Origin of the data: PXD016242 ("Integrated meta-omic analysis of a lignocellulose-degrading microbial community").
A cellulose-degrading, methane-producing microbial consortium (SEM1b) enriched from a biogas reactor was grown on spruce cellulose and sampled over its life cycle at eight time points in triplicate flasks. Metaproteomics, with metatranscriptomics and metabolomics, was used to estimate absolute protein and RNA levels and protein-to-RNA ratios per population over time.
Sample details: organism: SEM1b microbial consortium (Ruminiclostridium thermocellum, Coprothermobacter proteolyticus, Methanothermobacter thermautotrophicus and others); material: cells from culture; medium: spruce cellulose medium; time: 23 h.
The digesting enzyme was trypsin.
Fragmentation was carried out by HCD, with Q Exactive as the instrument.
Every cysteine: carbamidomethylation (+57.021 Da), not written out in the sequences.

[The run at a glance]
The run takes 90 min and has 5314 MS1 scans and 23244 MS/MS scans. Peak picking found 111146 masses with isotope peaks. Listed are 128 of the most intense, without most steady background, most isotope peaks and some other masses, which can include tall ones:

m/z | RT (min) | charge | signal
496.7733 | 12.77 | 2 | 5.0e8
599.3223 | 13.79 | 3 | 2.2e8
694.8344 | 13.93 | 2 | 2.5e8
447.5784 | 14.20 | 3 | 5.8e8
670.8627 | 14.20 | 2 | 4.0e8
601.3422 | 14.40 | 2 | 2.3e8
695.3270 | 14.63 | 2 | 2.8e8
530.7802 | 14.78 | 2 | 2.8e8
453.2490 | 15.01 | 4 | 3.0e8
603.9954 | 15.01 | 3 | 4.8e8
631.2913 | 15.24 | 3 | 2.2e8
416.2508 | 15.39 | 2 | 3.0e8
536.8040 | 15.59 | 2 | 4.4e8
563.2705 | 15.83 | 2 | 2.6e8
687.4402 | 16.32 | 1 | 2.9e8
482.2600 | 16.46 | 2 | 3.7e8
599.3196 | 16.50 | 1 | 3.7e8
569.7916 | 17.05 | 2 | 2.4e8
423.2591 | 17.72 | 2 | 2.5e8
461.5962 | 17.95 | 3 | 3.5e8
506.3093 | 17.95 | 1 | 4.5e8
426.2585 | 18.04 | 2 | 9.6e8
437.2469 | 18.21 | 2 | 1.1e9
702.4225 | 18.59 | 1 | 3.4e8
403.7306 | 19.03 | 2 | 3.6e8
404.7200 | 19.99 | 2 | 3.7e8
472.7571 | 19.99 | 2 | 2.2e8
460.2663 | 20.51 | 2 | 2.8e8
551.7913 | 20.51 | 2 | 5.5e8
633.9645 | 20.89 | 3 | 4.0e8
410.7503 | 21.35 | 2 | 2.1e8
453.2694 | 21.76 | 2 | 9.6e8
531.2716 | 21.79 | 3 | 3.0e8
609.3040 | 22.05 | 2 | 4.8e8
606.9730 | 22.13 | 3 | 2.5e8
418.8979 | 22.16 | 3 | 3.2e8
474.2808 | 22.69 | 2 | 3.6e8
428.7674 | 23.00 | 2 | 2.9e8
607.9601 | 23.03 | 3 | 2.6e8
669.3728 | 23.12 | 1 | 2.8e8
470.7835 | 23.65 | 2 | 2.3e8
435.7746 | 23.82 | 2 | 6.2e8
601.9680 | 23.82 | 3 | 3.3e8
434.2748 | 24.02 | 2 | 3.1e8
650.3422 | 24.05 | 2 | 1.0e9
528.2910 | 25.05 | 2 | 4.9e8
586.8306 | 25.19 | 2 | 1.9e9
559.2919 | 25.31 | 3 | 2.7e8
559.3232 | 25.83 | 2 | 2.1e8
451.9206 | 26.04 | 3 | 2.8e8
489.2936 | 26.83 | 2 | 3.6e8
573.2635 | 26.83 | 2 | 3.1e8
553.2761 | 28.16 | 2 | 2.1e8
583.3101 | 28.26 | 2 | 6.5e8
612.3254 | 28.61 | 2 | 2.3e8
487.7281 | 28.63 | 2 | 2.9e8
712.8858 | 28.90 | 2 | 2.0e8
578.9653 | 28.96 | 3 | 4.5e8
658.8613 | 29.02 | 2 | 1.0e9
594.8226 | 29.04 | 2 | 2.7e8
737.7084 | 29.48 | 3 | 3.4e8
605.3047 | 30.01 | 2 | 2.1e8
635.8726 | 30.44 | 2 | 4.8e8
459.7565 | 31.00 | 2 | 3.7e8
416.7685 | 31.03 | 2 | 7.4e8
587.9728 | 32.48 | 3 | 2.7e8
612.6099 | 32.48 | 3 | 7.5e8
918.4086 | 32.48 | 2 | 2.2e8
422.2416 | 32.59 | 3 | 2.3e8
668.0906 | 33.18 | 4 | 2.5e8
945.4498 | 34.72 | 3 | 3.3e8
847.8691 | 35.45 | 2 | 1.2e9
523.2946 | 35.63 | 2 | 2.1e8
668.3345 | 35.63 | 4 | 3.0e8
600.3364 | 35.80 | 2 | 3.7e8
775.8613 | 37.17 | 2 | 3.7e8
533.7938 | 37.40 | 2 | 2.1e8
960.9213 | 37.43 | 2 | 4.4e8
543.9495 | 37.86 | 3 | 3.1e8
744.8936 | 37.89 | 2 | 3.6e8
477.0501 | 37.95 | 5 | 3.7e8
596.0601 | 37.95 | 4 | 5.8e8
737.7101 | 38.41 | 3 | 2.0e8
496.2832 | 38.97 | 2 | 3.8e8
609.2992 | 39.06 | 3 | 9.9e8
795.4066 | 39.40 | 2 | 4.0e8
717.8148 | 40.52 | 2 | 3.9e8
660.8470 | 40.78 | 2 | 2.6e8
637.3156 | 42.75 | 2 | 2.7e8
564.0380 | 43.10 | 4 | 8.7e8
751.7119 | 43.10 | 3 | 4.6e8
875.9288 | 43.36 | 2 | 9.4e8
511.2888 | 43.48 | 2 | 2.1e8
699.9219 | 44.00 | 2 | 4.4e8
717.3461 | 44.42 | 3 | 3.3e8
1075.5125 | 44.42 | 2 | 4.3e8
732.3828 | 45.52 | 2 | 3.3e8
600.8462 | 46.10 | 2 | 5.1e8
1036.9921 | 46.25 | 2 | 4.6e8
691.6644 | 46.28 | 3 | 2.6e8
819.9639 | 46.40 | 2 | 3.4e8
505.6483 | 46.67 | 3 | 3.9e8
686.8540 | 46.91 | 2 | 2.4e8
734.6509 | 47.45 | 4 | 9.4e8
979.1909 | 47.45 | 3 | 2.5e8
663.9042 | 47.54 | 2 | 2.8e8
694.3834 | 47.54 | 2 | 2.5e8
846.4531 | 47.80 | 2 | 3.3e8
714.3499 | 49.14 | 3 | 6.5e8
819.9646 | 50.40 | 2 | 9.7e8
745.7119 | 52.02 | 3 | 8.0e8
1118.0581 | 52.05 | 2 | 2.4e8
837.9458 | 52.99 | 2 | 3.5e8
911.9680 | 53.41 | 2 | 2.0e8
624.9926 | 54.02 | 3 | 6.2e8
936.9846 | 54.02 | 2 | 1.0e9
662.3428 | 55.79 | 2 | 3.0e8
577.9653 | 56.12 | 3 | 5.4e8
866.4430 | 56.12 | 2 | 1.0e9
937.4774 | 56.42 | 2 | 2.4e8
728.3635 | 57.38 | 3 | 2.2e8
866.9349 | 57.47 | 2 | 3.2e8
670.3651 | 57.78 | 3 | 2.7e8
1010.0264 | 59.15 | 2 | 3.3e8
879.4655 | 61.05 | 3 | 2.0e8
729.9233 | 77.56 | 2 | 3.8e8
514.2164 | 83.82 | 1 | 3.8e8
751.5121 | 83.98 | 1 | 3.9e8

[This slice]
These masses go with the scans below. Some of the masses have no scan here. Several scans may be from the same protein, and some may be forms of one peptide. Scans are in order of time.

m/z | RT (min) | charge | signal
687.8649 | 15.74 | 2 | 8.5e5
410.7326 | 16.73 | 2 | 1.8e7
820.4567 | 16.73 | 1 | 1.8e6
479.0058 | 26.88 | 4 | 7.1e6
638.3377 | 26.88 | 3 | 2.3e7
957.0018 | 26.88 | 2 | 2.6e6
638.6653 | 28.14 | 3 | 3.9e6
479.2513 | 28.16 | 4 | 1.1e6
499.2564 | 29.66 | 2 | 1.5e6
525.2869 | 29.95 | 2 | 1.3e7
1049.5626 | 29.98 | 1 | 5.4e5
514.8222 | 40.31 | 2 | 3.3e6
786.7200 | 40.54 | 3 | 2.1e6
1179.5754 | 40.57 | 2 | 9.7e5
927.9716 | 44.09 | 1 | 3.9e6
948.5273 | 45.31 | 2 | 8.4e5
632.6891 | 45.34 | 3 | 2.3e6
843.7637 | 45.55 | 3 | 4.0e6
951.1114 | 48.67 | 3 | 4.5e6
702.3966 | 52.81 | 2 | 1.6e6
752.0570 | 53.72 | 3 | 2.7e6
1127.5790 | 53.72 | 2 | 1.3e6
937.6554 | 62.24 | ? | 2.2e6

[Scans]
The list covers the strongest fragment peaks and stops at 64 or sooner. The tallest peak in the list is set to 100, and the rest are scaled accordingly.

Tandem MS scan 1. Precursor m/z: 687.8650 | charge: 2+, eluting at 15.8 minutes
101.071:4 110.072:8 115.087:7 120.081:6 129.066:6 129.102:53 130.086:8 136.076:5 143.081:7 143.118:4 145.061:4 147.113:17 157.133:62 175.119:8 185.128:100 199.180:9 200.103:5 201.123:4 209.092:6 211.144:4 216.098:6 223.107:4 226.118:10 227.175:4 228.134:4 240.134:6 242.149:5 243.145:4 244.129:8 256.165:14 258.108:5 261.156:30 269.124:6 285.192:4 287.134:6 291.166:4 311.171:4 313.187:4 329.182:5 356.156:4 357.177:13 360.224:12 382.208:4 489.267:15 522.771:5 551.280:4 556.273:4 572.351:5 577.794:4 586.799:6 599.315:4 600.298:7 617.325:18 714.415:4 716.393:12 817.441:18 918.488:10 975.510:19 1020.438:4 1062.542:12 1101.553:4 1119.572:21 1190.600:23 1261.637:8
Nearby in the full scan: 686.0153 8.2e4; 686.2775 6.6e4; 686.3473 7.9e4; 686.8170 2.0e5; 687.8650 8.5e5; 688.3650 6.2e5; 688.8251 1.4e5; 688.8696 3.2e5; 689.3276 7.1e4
Rank 1: IAAGSGTTVQEVNK - very high, 99%
Annotated peaks: y1 147.113, y2 261.156, y3 360.224, y4 489.267, y5 617.325, y6 716.393, y7 817.441, y8 918.488, y9 975.510, y10 1062.542, y11 1119.572, y12 1190.600, y13 1261.637, b2 185.128, b3 256.165, b4 313.187, y1-H2O 129.102, y1-NH3 130.086, y2-H2O 243.145, y2-NH3 244.129, y5-H2O 599.315, y5-NH3 600.298, y10-H2O++ 522.771, y11-H2O 1101.553, y11-H2O++ 551.280, y12-H2O++ 586.799, b5-H2O 382.208, a2 157.133, a4 285.192, internal AA-CO 115.087, internal AG 129.066, internal AA 143.081, internal GS 145.061, internal AAG 200.103, internal TV 201.123, internal AGS 216.098, internal VQ 228.134, internal QE 258.108, internal AAGS 287.134, internal TVQ-H2O 311.171, internal TVQ 329.182, internal VQE 357.177, immonium Q 101.071

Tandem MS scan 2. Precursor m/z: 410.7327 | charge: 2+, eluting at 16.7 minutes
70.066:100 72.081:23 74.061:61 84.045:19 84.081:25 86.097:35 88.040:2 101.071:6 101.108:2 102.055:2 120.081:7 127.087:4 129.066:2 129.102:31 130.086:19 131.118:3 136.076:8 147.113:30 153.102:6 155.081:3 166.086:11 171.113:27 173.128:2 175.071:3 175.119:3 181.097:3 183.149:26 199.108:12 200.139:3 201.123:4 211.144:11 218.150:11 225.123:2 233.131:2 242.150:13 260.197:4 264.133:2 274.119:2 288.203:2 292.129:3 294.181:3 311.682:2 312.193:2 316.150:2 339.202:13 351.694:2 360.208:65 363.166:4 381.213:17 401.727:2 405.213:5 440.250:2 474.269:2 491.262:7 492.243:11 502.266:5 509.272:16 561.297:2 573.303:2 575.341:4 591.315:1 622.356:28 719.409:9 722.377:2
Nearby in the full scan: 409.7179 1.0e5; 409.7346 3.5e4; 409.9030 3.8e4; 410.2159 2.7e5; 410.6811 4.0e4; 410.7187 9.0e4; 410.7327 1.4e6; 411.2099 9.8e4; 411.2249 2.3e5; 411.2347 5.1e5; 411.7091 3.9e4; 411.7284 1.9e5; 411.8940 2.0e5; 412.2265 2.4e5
Rank 1: TPLQYAK - very high, 99%
Annotated peaks: y1 147.113, y2 218.150, y3 381.213, y4 509.272, y5 622.356, y5++ 311.682, y6 719.409, y6++ 360.208, b2 199.108, b3 312.193, b4 440.250, y1-H2O 129.102, y1-NH3 130.086, y2-H2O 200.139, y2-NH3 201.123, y4-H2O 491.262, y4-NH3 492.243, y6-NH3++ 351.694, b2-H2O 181.097, b3-H2O 294.181, a1 74.061, a2 171.113, precursor-H2O++ 401.727, internal PL-CO 183.149, internal PL 211.144, internal LQ 242.150, internal QY-CO 264.133, internal QY 292.129, internal PLQ 339.202, internal QYA 363.166, internal LQY 405.213, internal PLQY 502.266, internal PLQYA 573.303, immonium P 70.066, immonium Q-NH3 84.045, immonium K-NH3 84.081, immonium L/I 86.097, immonium Q 101.071, immonium K 101.108, immonium Y 136.076

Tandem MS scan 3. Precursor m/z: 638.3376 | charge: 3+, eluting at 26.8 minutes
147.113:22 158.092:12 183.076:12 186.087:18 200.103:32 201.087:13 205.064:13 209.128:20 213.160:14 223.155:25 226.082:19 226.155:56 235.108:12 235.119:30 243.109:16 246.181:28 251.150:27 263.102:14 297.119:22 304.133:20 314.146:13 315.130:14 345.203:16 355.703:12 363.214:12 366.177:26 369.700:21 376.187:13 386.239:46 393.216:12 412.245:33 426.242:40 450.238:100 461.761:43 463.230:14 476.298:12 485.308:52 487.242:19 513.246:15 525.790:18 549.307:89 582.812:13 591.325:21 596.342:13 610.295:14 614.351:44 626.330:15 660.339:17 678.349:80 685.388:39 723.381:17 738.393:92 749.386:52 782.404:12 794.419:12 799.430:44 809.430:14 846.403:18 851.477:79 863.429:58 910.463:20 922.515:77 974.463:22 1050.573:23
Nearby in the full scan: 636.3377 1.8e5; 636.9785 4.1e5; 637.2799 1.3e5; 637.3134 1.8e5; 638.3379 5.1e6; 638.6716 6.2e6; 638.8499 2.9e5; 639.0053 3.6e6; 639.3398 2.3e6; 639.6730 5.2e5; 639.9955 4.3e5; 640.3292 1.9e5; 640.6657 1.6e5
Rank 1: KPHIDFLAQNAEVGM(+15.99)VK - very high, 99%
Annotated peaks: y1 147.113, y2 246.181, y3 393.216, y4 450.238, y5 549.307, y6 678.349, y7 749.386, y8 863.429, b2 226.155, b3 363.214, b4 476.298, b5 591.325, b6 738.393, b6++ 369.700, b7 851.477, b7++ 426.242, b8 922.515, b8++ 461.761, b9 1050.573, b9++ 525.790, b10++ 582.812, y3-NH3 376.187, y4-CH4SO 386.239, y5-CH4SO 485.308, y6-CH4SO 614.351, y6-H2O 660.339, y7-CH4SO 685.388, y8-CH4SO 799.430, y8-NH3 846.403, y9-NH3 974.463, y9-H2O++ 487.242, b2-NH3 209.128, b3-H2O 345.203, b13-H2O++ 723.381, internal NA-CO 158.092, internal AE-H2O 183.076, internal NA 186.087, internal AQ 200.103, internal AE 201.087, internal GM(+15.99) 205.064, internal HI-CO 223.155, internal DF-CO 235.108, internal PH 235.119, internal QN 243.109, internal HI 251.150, internal DF 263.102, internal NAE-H2O 297.119, internal VGM(+15.99) 304.133, internal AQN 314.146, internal NAE 315.130, internal HID 366.177, internal PHID 463.230, internal HIDF 513.246, internal PHIDF 610.295

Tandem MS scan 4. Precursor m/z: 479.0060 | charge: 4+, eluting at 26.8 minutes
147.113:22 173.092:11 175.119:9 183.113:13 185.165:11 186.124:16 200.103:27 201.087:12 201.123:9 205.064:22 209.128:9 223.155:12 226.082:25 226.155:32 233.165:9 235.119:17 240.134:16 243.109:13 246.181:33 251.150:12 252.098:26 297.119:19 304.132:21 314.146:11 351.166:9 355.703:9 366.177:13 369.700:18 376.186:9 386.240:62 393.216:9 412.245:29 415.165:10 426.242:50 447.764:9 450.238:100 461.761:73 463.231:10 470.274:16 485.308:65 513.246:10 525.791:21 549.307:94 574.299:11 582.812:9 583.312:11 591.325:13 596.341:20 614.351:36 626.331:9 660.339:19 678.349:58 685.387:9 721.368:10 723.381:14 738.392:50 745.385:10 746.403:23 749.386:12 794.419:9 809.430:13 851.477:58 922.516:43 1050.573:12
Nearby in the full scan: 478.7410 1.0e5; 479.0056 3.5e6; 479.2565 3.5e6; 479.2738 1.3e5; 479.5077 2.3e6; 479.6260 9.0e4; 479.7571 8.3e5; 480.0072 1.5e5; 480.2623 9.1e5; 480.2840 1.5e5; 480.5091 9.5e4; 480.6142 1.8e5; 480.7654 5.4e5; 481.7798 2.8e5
The same neutral mass as scan 3, at another charge and at about the same time. Recurring here: scan 3's b10++, y1, y2, y3, y4, y5, y6 and y7.
Rank 1: KPHIDFLAQNAEVGM(+15.99)VK - very high, 99%
Annotated peaks: y1 147.113, y2 246.181, y3 393.216, y4 450.238, y5 549.307, y6 678.349, y7 749.386, b2 226.155, b5 591.325, b6 738.392, b6++ 369.700, b7 851.477, b7++ 426.242, b8 922.516, b8++ 461.761, b9 1050.573, b9++ 525.791, b10++ 582.812, y3-NH3 376.186, y4-CH4SO 386.240, y5-CH4SO 485.308, y6-CH4SO 614.351, y6-H2O 660.339, y7-CH4SO 685.387, b2-NH3 209.128, b5-NH3 574.299, b6-NH3 721.368, b13-H2O++ 723.381, internal AE-CO 173.092, internal AQ 200.103, internal AE 201.087, internal GM(+15.99) 205.064, internal HI-CO 223.155, internal PH 235.119, internal QN 243.109, internal HI 251.150, internal VGM(+15.99) 304.132, internal AQN 314.146, internal HID 366.177, internal PHID 463.231, internal HIDF 513.246, b10++ isotope 583.312

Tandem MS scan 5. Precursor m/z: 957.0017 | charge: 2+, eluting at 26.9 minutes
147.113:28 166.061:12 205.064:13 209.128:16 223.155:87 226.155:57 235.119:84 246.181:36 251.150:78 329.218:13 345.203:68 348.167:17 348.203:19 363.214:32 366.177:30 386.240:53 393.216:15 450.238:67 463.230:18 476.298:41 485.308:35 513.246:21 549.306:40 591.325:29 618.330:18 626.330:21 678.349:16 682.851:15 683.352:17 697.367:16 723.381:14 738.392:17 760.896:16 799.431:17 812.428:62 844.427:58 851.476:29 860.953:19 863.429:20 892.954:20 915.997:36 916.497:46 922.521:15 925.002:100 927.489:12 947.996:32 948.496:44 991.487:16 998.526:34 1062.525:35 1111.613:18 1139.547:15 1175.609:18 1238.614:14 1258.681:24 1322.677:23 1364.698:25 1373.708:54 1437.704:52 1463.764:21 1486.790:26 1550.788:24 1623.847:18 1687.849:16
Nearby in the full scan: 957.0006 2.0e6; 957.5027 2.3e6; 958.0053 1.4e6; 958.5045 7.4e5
Same neutral mass as scan 3, in a different charge state and at about the same time. The peaks in common include scan 3's b8, y1, y2, y3, y4, y5, y6 and y8.
Rank 1: KPHIDFLAQNAEVGM(+15.99)VK - very high, 99%
Annotated peaks: y1 147.113, y2 246.181, y3 393.216, y4 450.238, y5 549.306, y6 678.349, y8 863.429, y9 991.487, y10 1062.525, y11 1175.609, y12 1322.677, y13 1437.704, y14 1550.788, y15 1687.849, y15++ 844.427, y16++ 892.954, b2 226.155, b3 363.214, b4 476.298, b5 591.325, b6 738.392, b7 851.476, b8 922.521, b11++ 618.330, b12 1364.698, b12++ 682.851, b13 1463.764, b14++ 760.896, y3-CH4SO 329.218, y4-CH4SO 386.240, y5-CH4SO 485.308, y8-CH4SO 799.431, y9-CH4SO 927.489, y10-CH4SO 998.526, y11-CH4SO 1111.613, y12-CH4SO 1258.681, y13-CH4SO 1373.708, y14-CH4SO 1486.790, y15-CH4SO 1623.847, y15-CH4SO++ 812.428, y16-CH4SO++ 860.953, b2-NH3 209.128, b3-H2O 345.203, b13-H2O++ 723.381, precursor-CH4SO++ 925.002, precursor-H2O++ 947.996, precursor-NH3++ 948.496, internal GM(+15.99) 205.064, internal HI-CO 223.155, internal PH 235.119, internal HI 251.150, internal PHI 348.203, internal HID 366.177, internal PHID 463.230, internal HIDF 513.246, b12++ isotope 683.352

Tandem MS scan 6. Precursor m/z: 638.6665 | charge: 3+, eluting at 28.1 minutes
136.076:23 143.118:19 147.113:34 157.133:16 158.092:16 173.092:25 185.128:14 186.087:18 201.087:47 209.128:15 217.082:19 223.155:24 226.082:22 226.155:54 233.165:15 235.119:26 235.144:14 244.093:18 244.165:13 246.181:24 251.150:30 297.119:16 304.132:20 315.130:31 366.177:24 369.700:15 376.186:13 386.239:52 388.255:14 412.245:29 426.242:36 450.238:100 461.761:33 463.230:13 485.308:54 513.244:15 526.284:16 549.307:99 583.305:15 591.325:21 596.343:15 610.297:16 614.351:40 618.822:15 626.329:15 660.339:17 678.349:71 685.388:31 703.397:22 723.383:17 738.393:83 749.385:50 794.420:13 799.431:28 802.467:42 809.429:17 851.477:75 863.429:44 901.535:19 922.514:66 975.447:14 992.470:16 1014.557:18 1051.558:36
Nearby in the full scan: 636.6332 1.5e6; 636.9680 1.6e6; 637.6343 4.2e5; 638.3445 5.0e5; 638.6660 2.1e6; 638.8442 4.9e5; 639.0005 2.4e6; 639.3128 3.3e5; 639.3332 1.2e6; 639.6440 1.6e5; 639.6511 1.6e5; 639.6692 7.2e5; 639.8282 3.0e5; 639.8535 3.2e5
Relative to scan 4, the neutral mass is about 0.98 Da heavier. Shared peaks include that scan's b8, b8++, y1, y2, y4, y5, y6 and y7. Moved by the same mass, divided by the ion's charge: scan 4's b9 to 1051.558, b9++ to 526.284, b10++ to 583.305.
Rank 1: KPHIDFLAQ(+0.98)NAEVGM(+15.99)VK - very high, 99%
Annotated peaks: y1 147.113, y2 246.181, y4 450.238, y5 549.307, y6 678.349, y7 749.385, y8 863.429, y9 992.470, b2 226.155, b5 591.325, b6 738.393, b6++ 369.700, b7 851.477, b7++ 426.242, b8 922.514, b8++ 461.761, b9 1051.558, b9++ 526.284, b10++ 583.305, b11++ 618.822, y3-NH3 376.186, y4-CH4SO 386.239, y5-CH4SO 485.308, y6-CH4SO 614.351, y6-H2O 660.339, y7-CH4SO 685.388, y8-CH4SO 799.431, y9-NH3 975.447, b2-NH3 209.128, internal LA-CO 157.133, internal NA-CO 158.092, internal AQ(+0.98)-CO 173.092, internal LA 185.128, internal NA 186.087, internal AQ(+0.98) 201.087, internal HI-CO 223.155, internal PH 235.119, internal Q(+0.98)N 244.093, internal HI 251.150, internal VGM(+15.99) 304.132, internal AQ(+0.98)N 315.130, internal HID 366.177, internal PHID 463.230, internal HIDF 513.244, internal PHIDF 610.297, internal PHIDFL 723.383

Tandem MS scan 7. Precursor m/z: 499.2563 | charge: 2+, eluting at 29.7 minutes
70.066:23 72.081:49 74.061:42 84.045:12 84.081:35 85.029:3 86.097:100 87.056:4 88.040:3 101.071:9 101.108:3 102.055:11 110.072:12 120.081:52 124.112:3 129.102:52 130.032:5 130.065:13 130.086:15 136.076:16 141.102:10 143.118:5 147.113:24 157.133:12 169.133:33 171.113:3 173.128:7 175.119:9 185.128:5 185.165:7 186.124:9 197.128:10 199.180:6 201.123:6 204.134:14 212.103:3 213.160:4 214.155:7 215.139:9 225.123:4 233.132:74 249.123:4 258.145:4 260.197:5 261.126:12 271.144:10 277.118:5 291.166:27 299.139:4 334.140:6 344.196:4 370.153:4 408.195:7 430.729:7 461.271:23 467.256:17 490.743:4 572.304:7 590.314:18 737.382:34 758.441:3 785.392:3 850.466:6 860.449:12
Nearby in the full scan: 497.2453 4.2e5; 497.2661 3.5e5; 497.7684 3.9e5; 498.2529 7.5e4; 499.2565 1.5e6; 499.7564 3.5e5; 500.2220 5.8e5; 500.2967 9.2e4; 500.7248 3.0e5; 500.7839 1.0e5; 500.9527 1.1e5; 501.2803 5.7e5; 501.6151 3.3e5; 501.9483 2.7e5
Rank 1: M(+15.99)LFEGLSGK - very high, 99%
Annotated peaks: y1 147.113, y2 204.134, y3 291.166, y5 461.271, y6 590.314, y7 737.382, y8 850.466, b2 261.126, b3 408.195, y1-H2O 129.102, y1-NH3 130.086, y2-H2O 186.124, y6-H2O 572.304, b2-CH4SO 197.128, b3-CH4SO 344.196, a2 233.132, precursor-CH4SO++ 467.256, precursor-NH3++ 490.743, internal GL-CO 143.118, internal GL 171.113, internal LS-CO 173.128, internal LS 201.123, internal FE-CO 249.123, internal GLS 258.145, internal FE 277.118, internal FEG 334.140, immonium E-H2O 84.045, immonium K-NH3 84.081, immonium L/I 86.097, immonium K 101.108, immonium E 102.055, immonium F 120.081

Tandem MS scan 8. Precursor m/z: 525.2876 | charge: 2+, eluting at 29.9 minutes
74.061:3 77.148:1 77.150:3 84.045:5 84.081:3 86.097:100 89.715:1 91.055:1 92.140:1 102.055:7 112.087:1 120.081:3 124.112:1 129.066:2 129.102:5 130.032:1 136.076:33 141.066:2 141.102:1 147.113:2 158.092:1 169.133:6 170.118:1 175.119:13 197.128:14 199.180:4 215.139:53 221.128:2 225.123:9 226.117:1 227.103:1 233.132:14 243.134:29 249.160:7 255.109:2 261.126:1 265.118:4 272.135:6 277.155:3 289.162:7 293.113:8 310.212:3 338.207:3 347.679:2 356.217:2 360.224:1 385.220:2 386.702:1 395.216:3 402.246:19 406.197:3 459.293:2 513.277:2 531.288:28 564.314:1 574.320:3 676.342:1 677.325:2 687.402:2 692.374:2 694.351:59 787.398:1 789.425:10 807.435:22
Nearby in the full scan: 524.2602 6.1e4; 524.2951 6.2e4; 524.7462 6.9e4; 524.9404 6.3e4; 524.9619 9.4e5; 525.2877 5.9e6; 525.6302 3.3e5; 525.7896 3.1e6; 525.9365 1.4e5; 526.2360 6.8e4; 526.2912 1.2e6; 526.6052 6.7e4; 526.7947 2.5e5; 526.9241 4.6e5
Rank 1: ELIYEINR - very high, 99%
Annotated peaks: y1 175.119, y2 289.162, y3 402.246, y4 531.288, y5 694.351, y5++ 347.679, y6 807.435, b2 243.134, b3 356.217, y1-NH3 158.092, y2-NH3 272.135, y3-NH3 385.220, y4-H2O 513.277, y5-H2O 676.342, y5-NH3 677.325, y6-H2O 789.425, y6-H2O++ 395.216, b2-H2O 225.123, b3-H2O 338.207, a1 102.055, a2 215.139, internal IY-CO 249.160, internal YE-CO 265.118, internal IY 277.155, internal YE 293.113, internal IYE 406.197, immonium E-H2O 84.045, immonium L/I 86.097, immonium R-NH3 112.087, immonium Y 136.076

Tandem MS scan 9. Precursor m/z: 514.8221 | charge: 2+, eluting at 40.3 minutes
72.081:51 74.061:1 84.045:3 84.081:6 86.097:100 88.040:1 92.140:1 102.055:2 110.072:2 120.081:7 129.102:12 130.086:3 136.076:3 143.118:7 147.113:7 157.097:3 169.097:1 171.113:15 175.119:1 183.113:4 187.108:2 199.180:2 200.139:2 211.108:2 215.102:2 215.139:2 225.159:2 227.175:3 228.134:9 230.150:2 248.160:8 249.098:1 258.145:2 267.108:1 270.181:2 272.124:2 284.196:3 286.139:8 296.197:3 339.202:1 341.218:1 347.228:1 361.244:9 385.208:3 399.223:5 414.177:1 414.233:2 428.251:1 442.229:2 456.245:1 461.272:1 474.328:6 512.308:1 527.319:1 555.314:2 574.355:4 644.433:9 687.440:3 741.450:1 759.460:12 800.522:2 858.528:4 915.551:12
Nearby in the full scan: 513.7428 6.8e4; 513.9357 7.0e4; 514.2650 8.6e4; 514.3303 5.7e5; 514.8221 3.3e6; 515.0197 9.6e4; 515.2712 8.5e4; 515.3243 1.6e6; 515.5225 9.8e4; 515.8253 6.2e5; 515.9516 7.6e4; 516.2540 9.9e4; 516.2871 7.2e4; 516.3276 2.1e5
Rank 1: LGVDGIILTK - very high, 99%
Annotated peaks: y1 147.113, y2 248.160, y3 361.244, y4 474.328, y6 644.433, y7 759.460, y8 858.528, y9 915.551, b2 171.113, b3 270.181, b4 385.208, b5 442.229, b6 555.314, y1-H2O 129.102, y1-NH3 130.086, y2-H2O 230.150, y7-H2O 741.450, a2 143.118, a5 414.233, a6 527.319, internal GV 157.097, internal VD-CO 187.108, internal II-CO 199.180, internal VD 215.102, internal LT 215.139, internal II 227.175, internal GVD 272.124, internal GII 284.196, internal DGI 286.139, internal DGII 399.223, immonium V 72.081, immonium T 74.061, immonium K-NH3 84.081, immonium L/I 86.097, immonium D 88.040

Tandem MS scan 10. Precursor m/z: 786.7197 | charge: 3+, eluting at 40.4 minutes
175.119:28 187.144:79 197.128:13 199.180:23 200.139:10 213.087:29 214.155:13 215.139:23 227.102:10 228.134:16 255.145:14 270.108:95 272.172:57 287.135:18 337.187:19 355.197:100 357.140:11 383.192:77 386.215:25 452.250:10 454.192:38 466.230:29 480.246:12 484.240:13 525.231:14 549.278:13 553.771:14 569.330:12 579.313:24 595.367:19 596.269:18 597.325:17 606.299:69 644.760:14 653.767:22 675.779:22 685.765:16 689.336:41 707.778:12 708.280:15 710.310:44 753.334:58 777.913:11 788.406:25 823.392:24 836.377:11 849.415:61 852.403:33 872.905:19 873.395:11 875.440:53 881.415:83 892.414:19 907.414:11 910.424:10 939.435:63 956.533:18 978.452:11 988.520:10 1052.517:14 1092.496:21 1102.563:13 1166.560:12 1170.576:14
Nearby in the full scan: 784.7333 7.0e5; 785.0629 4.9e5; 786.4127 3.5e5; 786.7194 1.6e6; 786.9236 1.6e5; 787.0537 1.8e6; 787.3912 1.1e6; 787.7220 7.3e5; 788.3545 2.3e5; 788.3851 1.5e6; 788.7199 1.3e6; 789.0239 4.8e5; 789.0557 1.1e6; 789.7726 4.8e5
Rank 1: TIPDGIPPGSDAANLSVM(+15.99)GYNPR - very high, 99%
Annotated peaks: y1 175.119, y2 272.172, y3 386.215, y4 549.278, y5 606.299, y6 753.334, y7 852.403, y8 939.435, y9 1052.517, y10 1166.560, y17++ 881.415, b2 215.139, b5 484.240, b6 597.325, y2-NH3 255.145, y6-CH4SO 689.336, y7-CH4SO 788.406, y8-CH4SO 875.440, y9-CH4SO 988.520, y10-CH4SO 1102.563, y17-CH4SO++ 849.415, y17-NH3++ 872.905, b2-H2O 197.128, b5-H2O 466.230, b6-H2O 579.313, a2 187.144, a6 569.330, internal PDG 270.108, internal PGSD 357.140, internal IPDG 383.192, internal PPGSD 454.192, internal PDGIP 480.246, internal PPGSDA 525.231

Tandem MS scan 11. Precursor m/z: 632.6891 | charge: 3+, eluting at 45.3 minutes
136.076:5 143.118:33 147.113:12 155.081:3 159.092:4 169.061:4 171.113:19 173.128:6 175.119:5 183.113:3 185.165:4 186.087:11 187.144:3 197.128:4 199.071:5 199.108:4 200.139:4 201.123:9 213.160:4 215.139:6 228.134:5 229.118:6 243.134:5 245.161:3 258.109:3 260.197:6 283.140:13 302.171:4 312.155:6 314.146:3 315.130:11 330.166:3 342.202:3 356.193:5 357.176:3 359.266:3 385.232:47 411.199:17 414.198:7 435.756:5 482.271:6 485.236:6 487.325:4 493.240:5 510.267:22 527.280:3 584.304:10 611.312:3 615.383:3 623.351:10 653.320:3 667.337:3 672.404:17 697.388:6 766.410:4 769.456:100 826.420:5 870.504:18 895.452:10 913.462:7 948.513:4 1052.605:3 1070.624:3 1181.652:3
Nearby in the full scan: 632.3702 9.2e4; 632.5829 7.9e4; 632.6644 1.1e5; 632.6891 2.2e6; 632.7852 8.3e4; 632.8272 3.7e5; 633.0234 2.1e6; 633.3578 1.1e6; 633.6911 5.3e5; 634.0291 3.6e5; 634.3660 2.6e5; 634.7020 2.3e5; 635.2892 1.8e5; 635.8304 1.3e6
Rank 1: AVGQEVLESLTPGQQVIK - very high, 99%
Annotated peaks: y1 147.113, y2 260.197, y3 359.266, y4 487.325, y5 615.383, y6 672.404, y7 769.456, y7++ 385.232, y8 870.504, y8++ 435.756, y10 1070.624, b2 171.113, b3 228.134, b4 356.193, b5 485.236, b6 584.304, b7 697.388, b9 913.462, y10-H2O 1052.605, y11-H2O 1181.652, b9-H2O 895.452, a2 143.118, a3 200.139, internal PG 155.081, internal SL-CO 173.128, internal SL-H2O 183.113, internal VL-CO 185.165, internal GQ 186.087, internal LT-CO 187.144, internal LT-H2O 197.128, internal TP 199.108, internal SL 201.123, internal VL 213.160, internal LT 215.139, internal EV 229.118, internal LE 243.134, internal QE 258.109, internal PGQ 283.140, internal SLT 302.171, internal LES-H2O 312.155, internal GQQ 314.146, internal GQE 315.130, internal LES 330.166, internal EVL 342.202, internal QEV 357.176, internal PGQQ 411.199, internal VGQE 414.198, internal PGQQV 510.267, internal PGQQVI 623.351

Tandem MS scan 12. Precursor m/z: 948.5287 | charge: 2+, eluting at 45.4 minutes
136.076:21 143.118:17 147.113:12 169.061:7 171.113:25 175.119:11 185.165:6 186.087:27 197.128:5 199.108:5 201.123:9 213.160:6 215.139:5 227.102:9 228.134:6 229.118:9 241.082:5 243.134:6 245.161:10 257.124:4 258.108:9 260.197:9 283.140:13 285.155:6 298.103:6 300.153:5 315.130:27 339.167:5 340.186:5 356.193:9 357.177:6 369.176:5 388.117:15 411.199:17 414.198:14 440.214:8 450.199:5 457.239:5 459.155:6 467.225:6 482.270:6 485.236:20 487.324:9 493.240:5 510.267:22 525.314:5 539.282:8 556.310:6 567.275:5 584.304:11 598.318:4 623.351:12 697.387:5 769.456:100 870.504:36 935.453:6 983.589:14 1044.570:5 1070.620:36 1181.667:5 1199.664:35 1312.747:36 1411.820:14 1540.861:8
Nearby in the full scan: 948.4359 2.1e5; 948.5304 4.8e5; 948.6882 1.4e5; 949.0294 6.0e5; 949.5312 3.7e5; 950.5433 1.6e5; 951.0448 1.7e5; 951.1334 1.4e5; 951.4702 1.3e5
The same neutral mass as scan 11, in a different charge state and at about the same time. Shared peaks include scan 11's b6, b7, y1, y2, y4, y7, y8 and y10.
Rank 1: AVGQEVLESLTPGQQVIK - very high, 99%
Annotated peaks: y1 147.113, y2 260.197, y4 487.324, y7 769.456, y8 870.504, y9 983.589, y10 1070.620, y11 1199.664, y12 1312.747, y13 1411.820, y14 1540.861, b2 171.113, b3 228.134, b4 356.193, b5 485.236, b6 584.304, b7 697.387, b4-NH3 339.167, b5-H2O 467.225, b6-NH3 567.275, a2 143.118, a5 457.239, a6 556.310, internal VL-CO 185.165, internal GQ 186.087, internal LT-H2O 197.128, internal TP 199.108, internal SL 201.123, internal VL 213.160, internal LT 215.139, internal EV 229.118, internal LE 243.134, internal QQ 257.124, internal QE 258.108, internal PGQ 283.140, internal VGQ 285.155, internal GQE 315.130, internal QEV 357.177, internal PGQQ 411.199, internal VGQE 414.198, internal PGQQV 510.267, internal PGQQVI 623.351

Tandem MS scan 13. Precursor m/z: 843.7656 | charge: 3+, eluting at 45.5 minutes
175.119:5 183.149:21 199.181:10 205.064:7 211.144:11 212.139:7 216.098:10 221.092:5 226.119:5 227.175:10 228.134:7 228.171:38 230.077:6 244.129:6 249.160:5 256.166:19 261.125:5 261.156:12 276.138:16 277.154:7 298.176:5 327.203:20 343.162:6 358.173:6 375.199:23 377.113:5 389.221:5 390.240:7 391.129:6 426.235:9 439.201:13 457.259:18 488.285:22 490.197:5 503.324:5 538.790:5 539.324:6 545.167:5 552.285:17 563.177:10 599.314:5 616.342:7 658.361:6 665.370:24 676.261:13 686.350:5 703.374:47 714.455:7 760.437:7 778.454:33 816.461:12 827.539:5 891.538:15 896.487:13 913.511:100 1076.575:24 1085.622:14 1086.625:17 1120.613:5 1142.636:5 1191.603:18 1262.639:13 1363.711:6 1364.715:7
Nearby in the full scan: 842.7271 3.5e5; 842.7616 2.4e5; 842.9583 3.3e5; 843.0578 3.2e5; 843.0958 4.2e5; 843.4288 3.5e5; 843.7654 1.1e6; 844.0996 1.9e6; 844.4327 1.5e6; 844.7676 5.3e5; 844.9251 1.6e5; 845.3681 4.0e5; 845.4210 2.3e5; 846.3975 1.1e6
Rank 1: M(+15.99)KYILILGDGM(+15.99)ADYPISQLNNK - very high, 99%
Annotated peaks: y2 261.156, y3 375.199, y4 488.285, y5 616.342, y6 703.374, y7 816.461, y8 913.511, y8++ 457.259, y9 1076.575, y9++ 538.790, y10 1191.603, y11 1262.639, b2 276.138, b3 439.201, b4 552.285, b5 665.370, b6 778.454, b7 891.538, b10 1120.613, y2-NH3 244.129, y3-NH3 358.173, y5-NH3 599.314, y6-NH3 686.350, y8-NH3 896.487, b2-CH4SO 212.139, b6-CH4SO 714.455, b6-H2O 760.437, b7-CH4SO 827.539, internal PI-CO 183.149, internal IL-CO 199.181, internal GM(+15.99) 205.064, internal PI 211.144, internal SQ 216.098, internal IL 227.175, internal LN 228.134, internal GDG 230.077, internal YI-CO 249.160, internal YP 261.125, internal YI 277.154, internal PIS 298.176, internal LGDG 343.162, internal GDGM(+15.99) 377.113, internal YIL 390.240, internal DGM(+15.99)A 391.129, internal PISQ 426.235, internal YILI 503.324

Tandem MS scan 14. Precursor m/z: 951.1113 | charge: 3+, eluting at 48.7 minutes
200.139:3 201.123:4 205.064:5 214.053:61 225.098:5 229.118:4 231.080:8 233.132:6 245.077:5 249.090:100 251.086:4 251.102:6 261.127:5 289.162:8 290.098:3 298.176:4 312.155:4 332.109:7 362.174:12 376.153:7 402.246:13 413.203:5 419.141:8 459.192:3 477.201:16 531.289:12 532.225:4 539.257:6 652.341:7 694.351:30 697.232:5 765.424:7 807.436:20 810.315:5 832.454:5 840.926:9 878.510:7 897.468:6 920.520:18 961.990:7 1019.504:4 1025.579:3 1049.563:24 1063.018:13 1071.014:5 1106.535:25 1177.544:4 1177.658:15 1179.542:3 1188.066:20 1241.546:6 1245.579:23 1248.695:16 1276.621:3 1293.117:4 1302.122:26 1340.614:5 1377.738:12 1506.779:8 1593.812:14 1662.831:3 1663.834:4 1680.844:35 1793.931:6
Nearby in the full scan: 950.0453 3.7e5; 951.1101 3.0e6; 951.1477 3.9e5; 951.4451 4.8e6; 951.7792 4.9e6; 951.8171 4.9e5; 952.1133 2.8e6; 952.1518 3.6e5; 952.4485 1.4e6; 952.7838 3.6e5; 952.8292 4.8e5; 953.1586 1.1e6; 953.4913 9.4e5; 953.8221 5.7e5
Against scan 8, this peptide measures about 1801.75 Da heavier. The peaks in common include that scan's y2, y3, y4, y5 and y6.
Rank 1: TM(+15.99)IDYSSDEISSEEAKELIYEINR - very high, 99%
Annotated peaks: y2 289.162, y3 402.246, y4 531.289, y5 694.351, y6 807.436, y7 920.520, y8 1049.563, y9 1177.658, y10 1248.695, y11 1377.738, y12 1506.779, y13 1593.812, y14 1680.844, y14++ 840.926, y15 1793.931, y15++ 897.468, y16++ 961.990, y17++ 1019.504, y18++ 1063.018, y19++ 1106.535, y20++ 1188.066, y21++ 1245.579, y22++ 1302.122, b2 249.090, b3 362.174, b4 477.201, y14-H2O 1662.831, y20-NH3++ 1179.542, y22-H2O++ 1293.117, b2-H2O 231.080, b3-CH4SO 298.176, b4-CH4SO 413.203, b4-H2O 459.192, internal AK 200.139, internal IS 201.123, internal ID 229.118, internal M(+15.99)I-CO 233.132, internal DE 245.077, internal YS 251.102, internal M(+15.99)I 261.127, internal SSD 290.098, internal SDE 332.109, internal M(+15.99)ID 376.153, internal SSDE 419.141, y14-H2O isotope 1663.834

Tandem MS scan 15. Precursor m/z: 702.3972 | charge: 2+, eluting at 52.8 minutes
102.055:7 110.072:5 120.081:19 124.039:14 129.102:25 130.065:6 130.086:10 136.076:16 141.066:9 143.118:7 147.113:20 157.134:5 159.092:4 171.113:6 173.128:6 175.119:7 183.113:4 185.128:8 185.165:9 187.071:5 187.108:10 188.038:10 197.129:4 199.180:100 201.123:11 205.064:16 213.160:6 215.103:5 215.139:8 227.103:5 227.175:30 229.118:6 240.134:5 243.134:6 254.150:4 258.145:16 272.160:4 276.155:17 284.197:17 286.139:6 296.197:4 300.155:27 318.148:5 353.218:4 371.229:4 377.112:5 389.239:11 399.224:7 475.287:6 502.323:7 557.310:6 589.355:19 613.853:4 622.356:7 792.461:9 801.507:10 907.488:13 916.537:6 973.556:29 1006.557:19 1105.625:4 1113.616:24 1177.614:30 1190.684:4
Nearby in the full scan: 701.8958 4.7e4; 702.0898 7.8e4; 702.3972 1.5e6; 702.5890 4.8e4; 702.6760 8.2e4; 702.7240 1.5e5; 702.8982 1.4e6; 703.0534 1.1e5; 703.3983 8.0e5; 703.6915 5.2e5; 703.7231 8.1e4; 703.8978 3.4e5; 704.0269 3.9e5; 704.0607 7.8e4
Rank 1: ILGM(+15.99)GDVLSLIEK - very high, 99%
Annotated peaks: y1 147.113, y2 276.155, y3 389.239, y4 502.323, y5 589.355, y7 801.507, y8 916.537, y9 973.556, y11 1177.614, b2 227.175, b3 284.197, y1-H2O 129.102, y1-NH3 130.086, y2-H2O 258.145, y3-H2O 371.229, y11-CH4SO 1113.616, a2 199.180, internal LG-CO 143.118, internal LG 171.113, internal LS-CO 173.128, internal LS-H2O 183.113, internal VL-CO 185.165, internal DV-CO 187.108, internal LS 201.123, internal GM(+15.99) 205.064, internal VL 213.160, internal DV 215.103, internal IE-CO 215.139, internal IE 243.134, internal LGM(+15.99) 318.148, internal GM(+15.99)GD 377.112, immonium E 102.055

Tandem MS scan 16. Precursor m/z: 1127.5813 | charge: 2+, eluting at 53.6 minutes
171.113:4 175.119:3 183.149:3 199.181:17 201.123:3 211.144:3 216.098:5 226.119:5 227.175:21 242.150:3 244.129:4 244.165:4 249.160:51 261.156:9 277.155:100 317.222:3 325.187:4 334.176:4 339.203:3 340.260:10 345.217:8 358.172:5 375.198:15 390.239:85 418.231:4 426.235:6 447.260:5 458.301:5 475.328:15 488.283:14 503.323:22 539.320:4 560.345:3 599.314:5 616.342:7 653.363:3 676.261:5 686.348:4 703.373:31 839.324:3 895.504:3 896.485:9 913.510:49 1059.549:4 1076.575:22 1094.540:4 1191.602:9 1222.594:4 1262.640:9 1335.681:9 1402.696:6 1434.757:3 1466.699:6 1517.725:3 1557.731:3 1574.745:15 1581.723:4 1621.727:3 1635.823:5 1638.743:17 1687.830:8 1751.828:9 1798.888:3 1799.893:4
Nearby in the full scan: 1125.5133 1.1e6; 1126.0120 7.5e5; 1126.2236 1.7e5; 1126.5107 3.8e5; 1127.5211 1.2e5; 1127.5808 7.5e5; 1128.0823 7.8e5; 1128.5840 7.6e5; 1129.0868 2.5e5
Against scan 13, the neutral mass is about 275.13 Da lighter. The peaks in common include scan 13's y3, y4, y5, y6, y8, y9, y10 and y11. Moved by the same mass: that scan's b4 to 277.155 (b2 here), b5 to 390.239 (b3 here), b6 to 503.323 (b4 here).
Rank 1: YILILGDGM(+15.99)ADYPISQLNNK - very high, 99%
Annotated peaks: y2 261.156, y3 375.198, y4 488.283, y5 616.342, y6 703.373, y8 913.510, y9 1076.575, y10 1191.602, y11 1262.640, y13 1466.699, y14 1581.723, y15 1638.743, y16 1751.828, b2 277.155, b3 390.239, b4 503.323, y2-NH3 244.129, y3-NH3 358.172, y5-NH3 599.314, y6-NH3 686.348, y8-H2O 895.504, y8-NH3 896.485, y9-NH3 1059.549, y13-CH4SO 1402.696, y14-CH4SO 1517.725, y15-CH4SO 1574.745, y15-NH3 1621.727, y16-CH4SO 1687.830, a2 249.160, a4 475.328, internal LG 171.113, internal PI-CO 183.149, internal IL-CO 199.181, internal IS 201.123, internal PI 211.144, internal SQ 216.098, internal IL 227.175, internal QL 242.150, internal ILI 340.260, internal PISQ 426.235, internal PISQL 539.320, internal PISQLN 653.363

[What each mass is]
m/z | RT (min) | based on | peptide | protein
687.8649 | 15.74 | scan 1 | IAAGSGTTVQEVNK | ffh
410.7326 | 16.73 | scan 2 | TPLQYAK | Proposed homoserine kinase (A3DEZ5)
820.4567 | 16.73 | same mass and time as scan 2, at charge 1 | TPLQYAK | Proposed homoserine kinase (A3DEZ5)
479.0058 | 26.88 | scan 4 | KPHIDFLAQNAEVGM(+15.99)VK | Proposed homoserine kinase (A3DEZ5)
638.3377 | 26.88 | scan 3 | KPHIDFLAQNAEVGM(+15.99)VK | Proposed homoserine kinase (A3DEZ5)
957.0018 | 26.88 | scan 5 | KPHIDFLAQNAEVGM(+15.99)VK | Proposed homoserine kinase (A3DEZ5)
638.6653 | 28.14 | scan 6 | KPHIDFLAQ(+0.98)NAEVGM(+15.99)VK | Proposed homoserine kinase (A3DEZ5)
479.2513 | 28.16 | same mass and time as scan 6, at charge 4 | KPHIDFLAQ(+0.98)NAEVGM(+15.99)VK | Proposed homoserine kinase (A3DEZ5)
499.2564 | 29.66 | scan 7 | M(+15.99)LFEGLSGK | ffh
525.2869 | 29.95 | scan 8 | ELIYEINR | Proposed homoserine kinase (A3DEZ5)
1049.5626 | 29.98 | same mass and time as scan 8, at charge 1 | ELIYEINR | Proposed homoserine kinase (A3DEZ5)
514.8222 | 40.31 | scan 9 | LGVDGIILTK | ffh
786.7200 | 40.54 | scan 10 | TIPDGIPPGSDAANLSVM(+15.99)GYNPR | Proposed homoserine kinase (A3DEZ5)
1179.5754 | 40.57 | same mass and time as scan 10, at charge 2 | TIPDGIPPGSDAANLSVM(+15.99)GYNPR | Proposed homoserine kinase (A3DEZ5)
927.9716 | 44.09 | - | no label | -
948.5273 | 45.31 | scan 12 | AVGQEVLESLTPGQQVIK | ffh
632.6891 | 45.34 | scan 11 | AVGQEVLESLTPGQQVIK | ffh
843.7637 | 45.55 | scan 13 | M(+15.99)KYILILGDGM(+15.99)ADYPISQLNNK | Proposed homoserine kinase (A3DEZ5)
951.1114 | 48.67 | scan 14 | TM(+15.99)IDYSSDEISSEEAKELIYEINR | Proposed homoserine kinase (A3DEZ5)
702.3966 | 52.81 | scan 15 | ILGM(+15.99)GDVLSLIEK | ffh
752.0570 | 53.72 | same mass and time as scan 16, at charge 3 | YILILGDGM(+15.99)ADYPISQLNNK | Proposed homoserine kinase (A3DEZ5)
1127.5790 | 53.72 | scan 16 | YILILGDGM(+15.99)ADYPISQLNNK | Proposed homoserine kinase (A3DEZ5)
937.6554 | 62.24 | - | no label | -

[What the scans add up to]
- Scans 1, 7, 9, 11, 12 and 15: 5 peptides of Signal recognition particle protein (ffh, A3DDH6, Acetivibrio thermocellus). These scans cover residues 1-9, 60-77, 240-249, 294-306 and 400-413 of its 446 residues.
- Scans 2, 3, 4, 5, 6, 8, 10, 13, 14 and 16: 7 peptides of Proposed homoserine kinase (Cthe_1292, A3DEZ5, Acetivibrio thermocellus). These scans cover residues 1-69 and 111-134 of its 402 residues.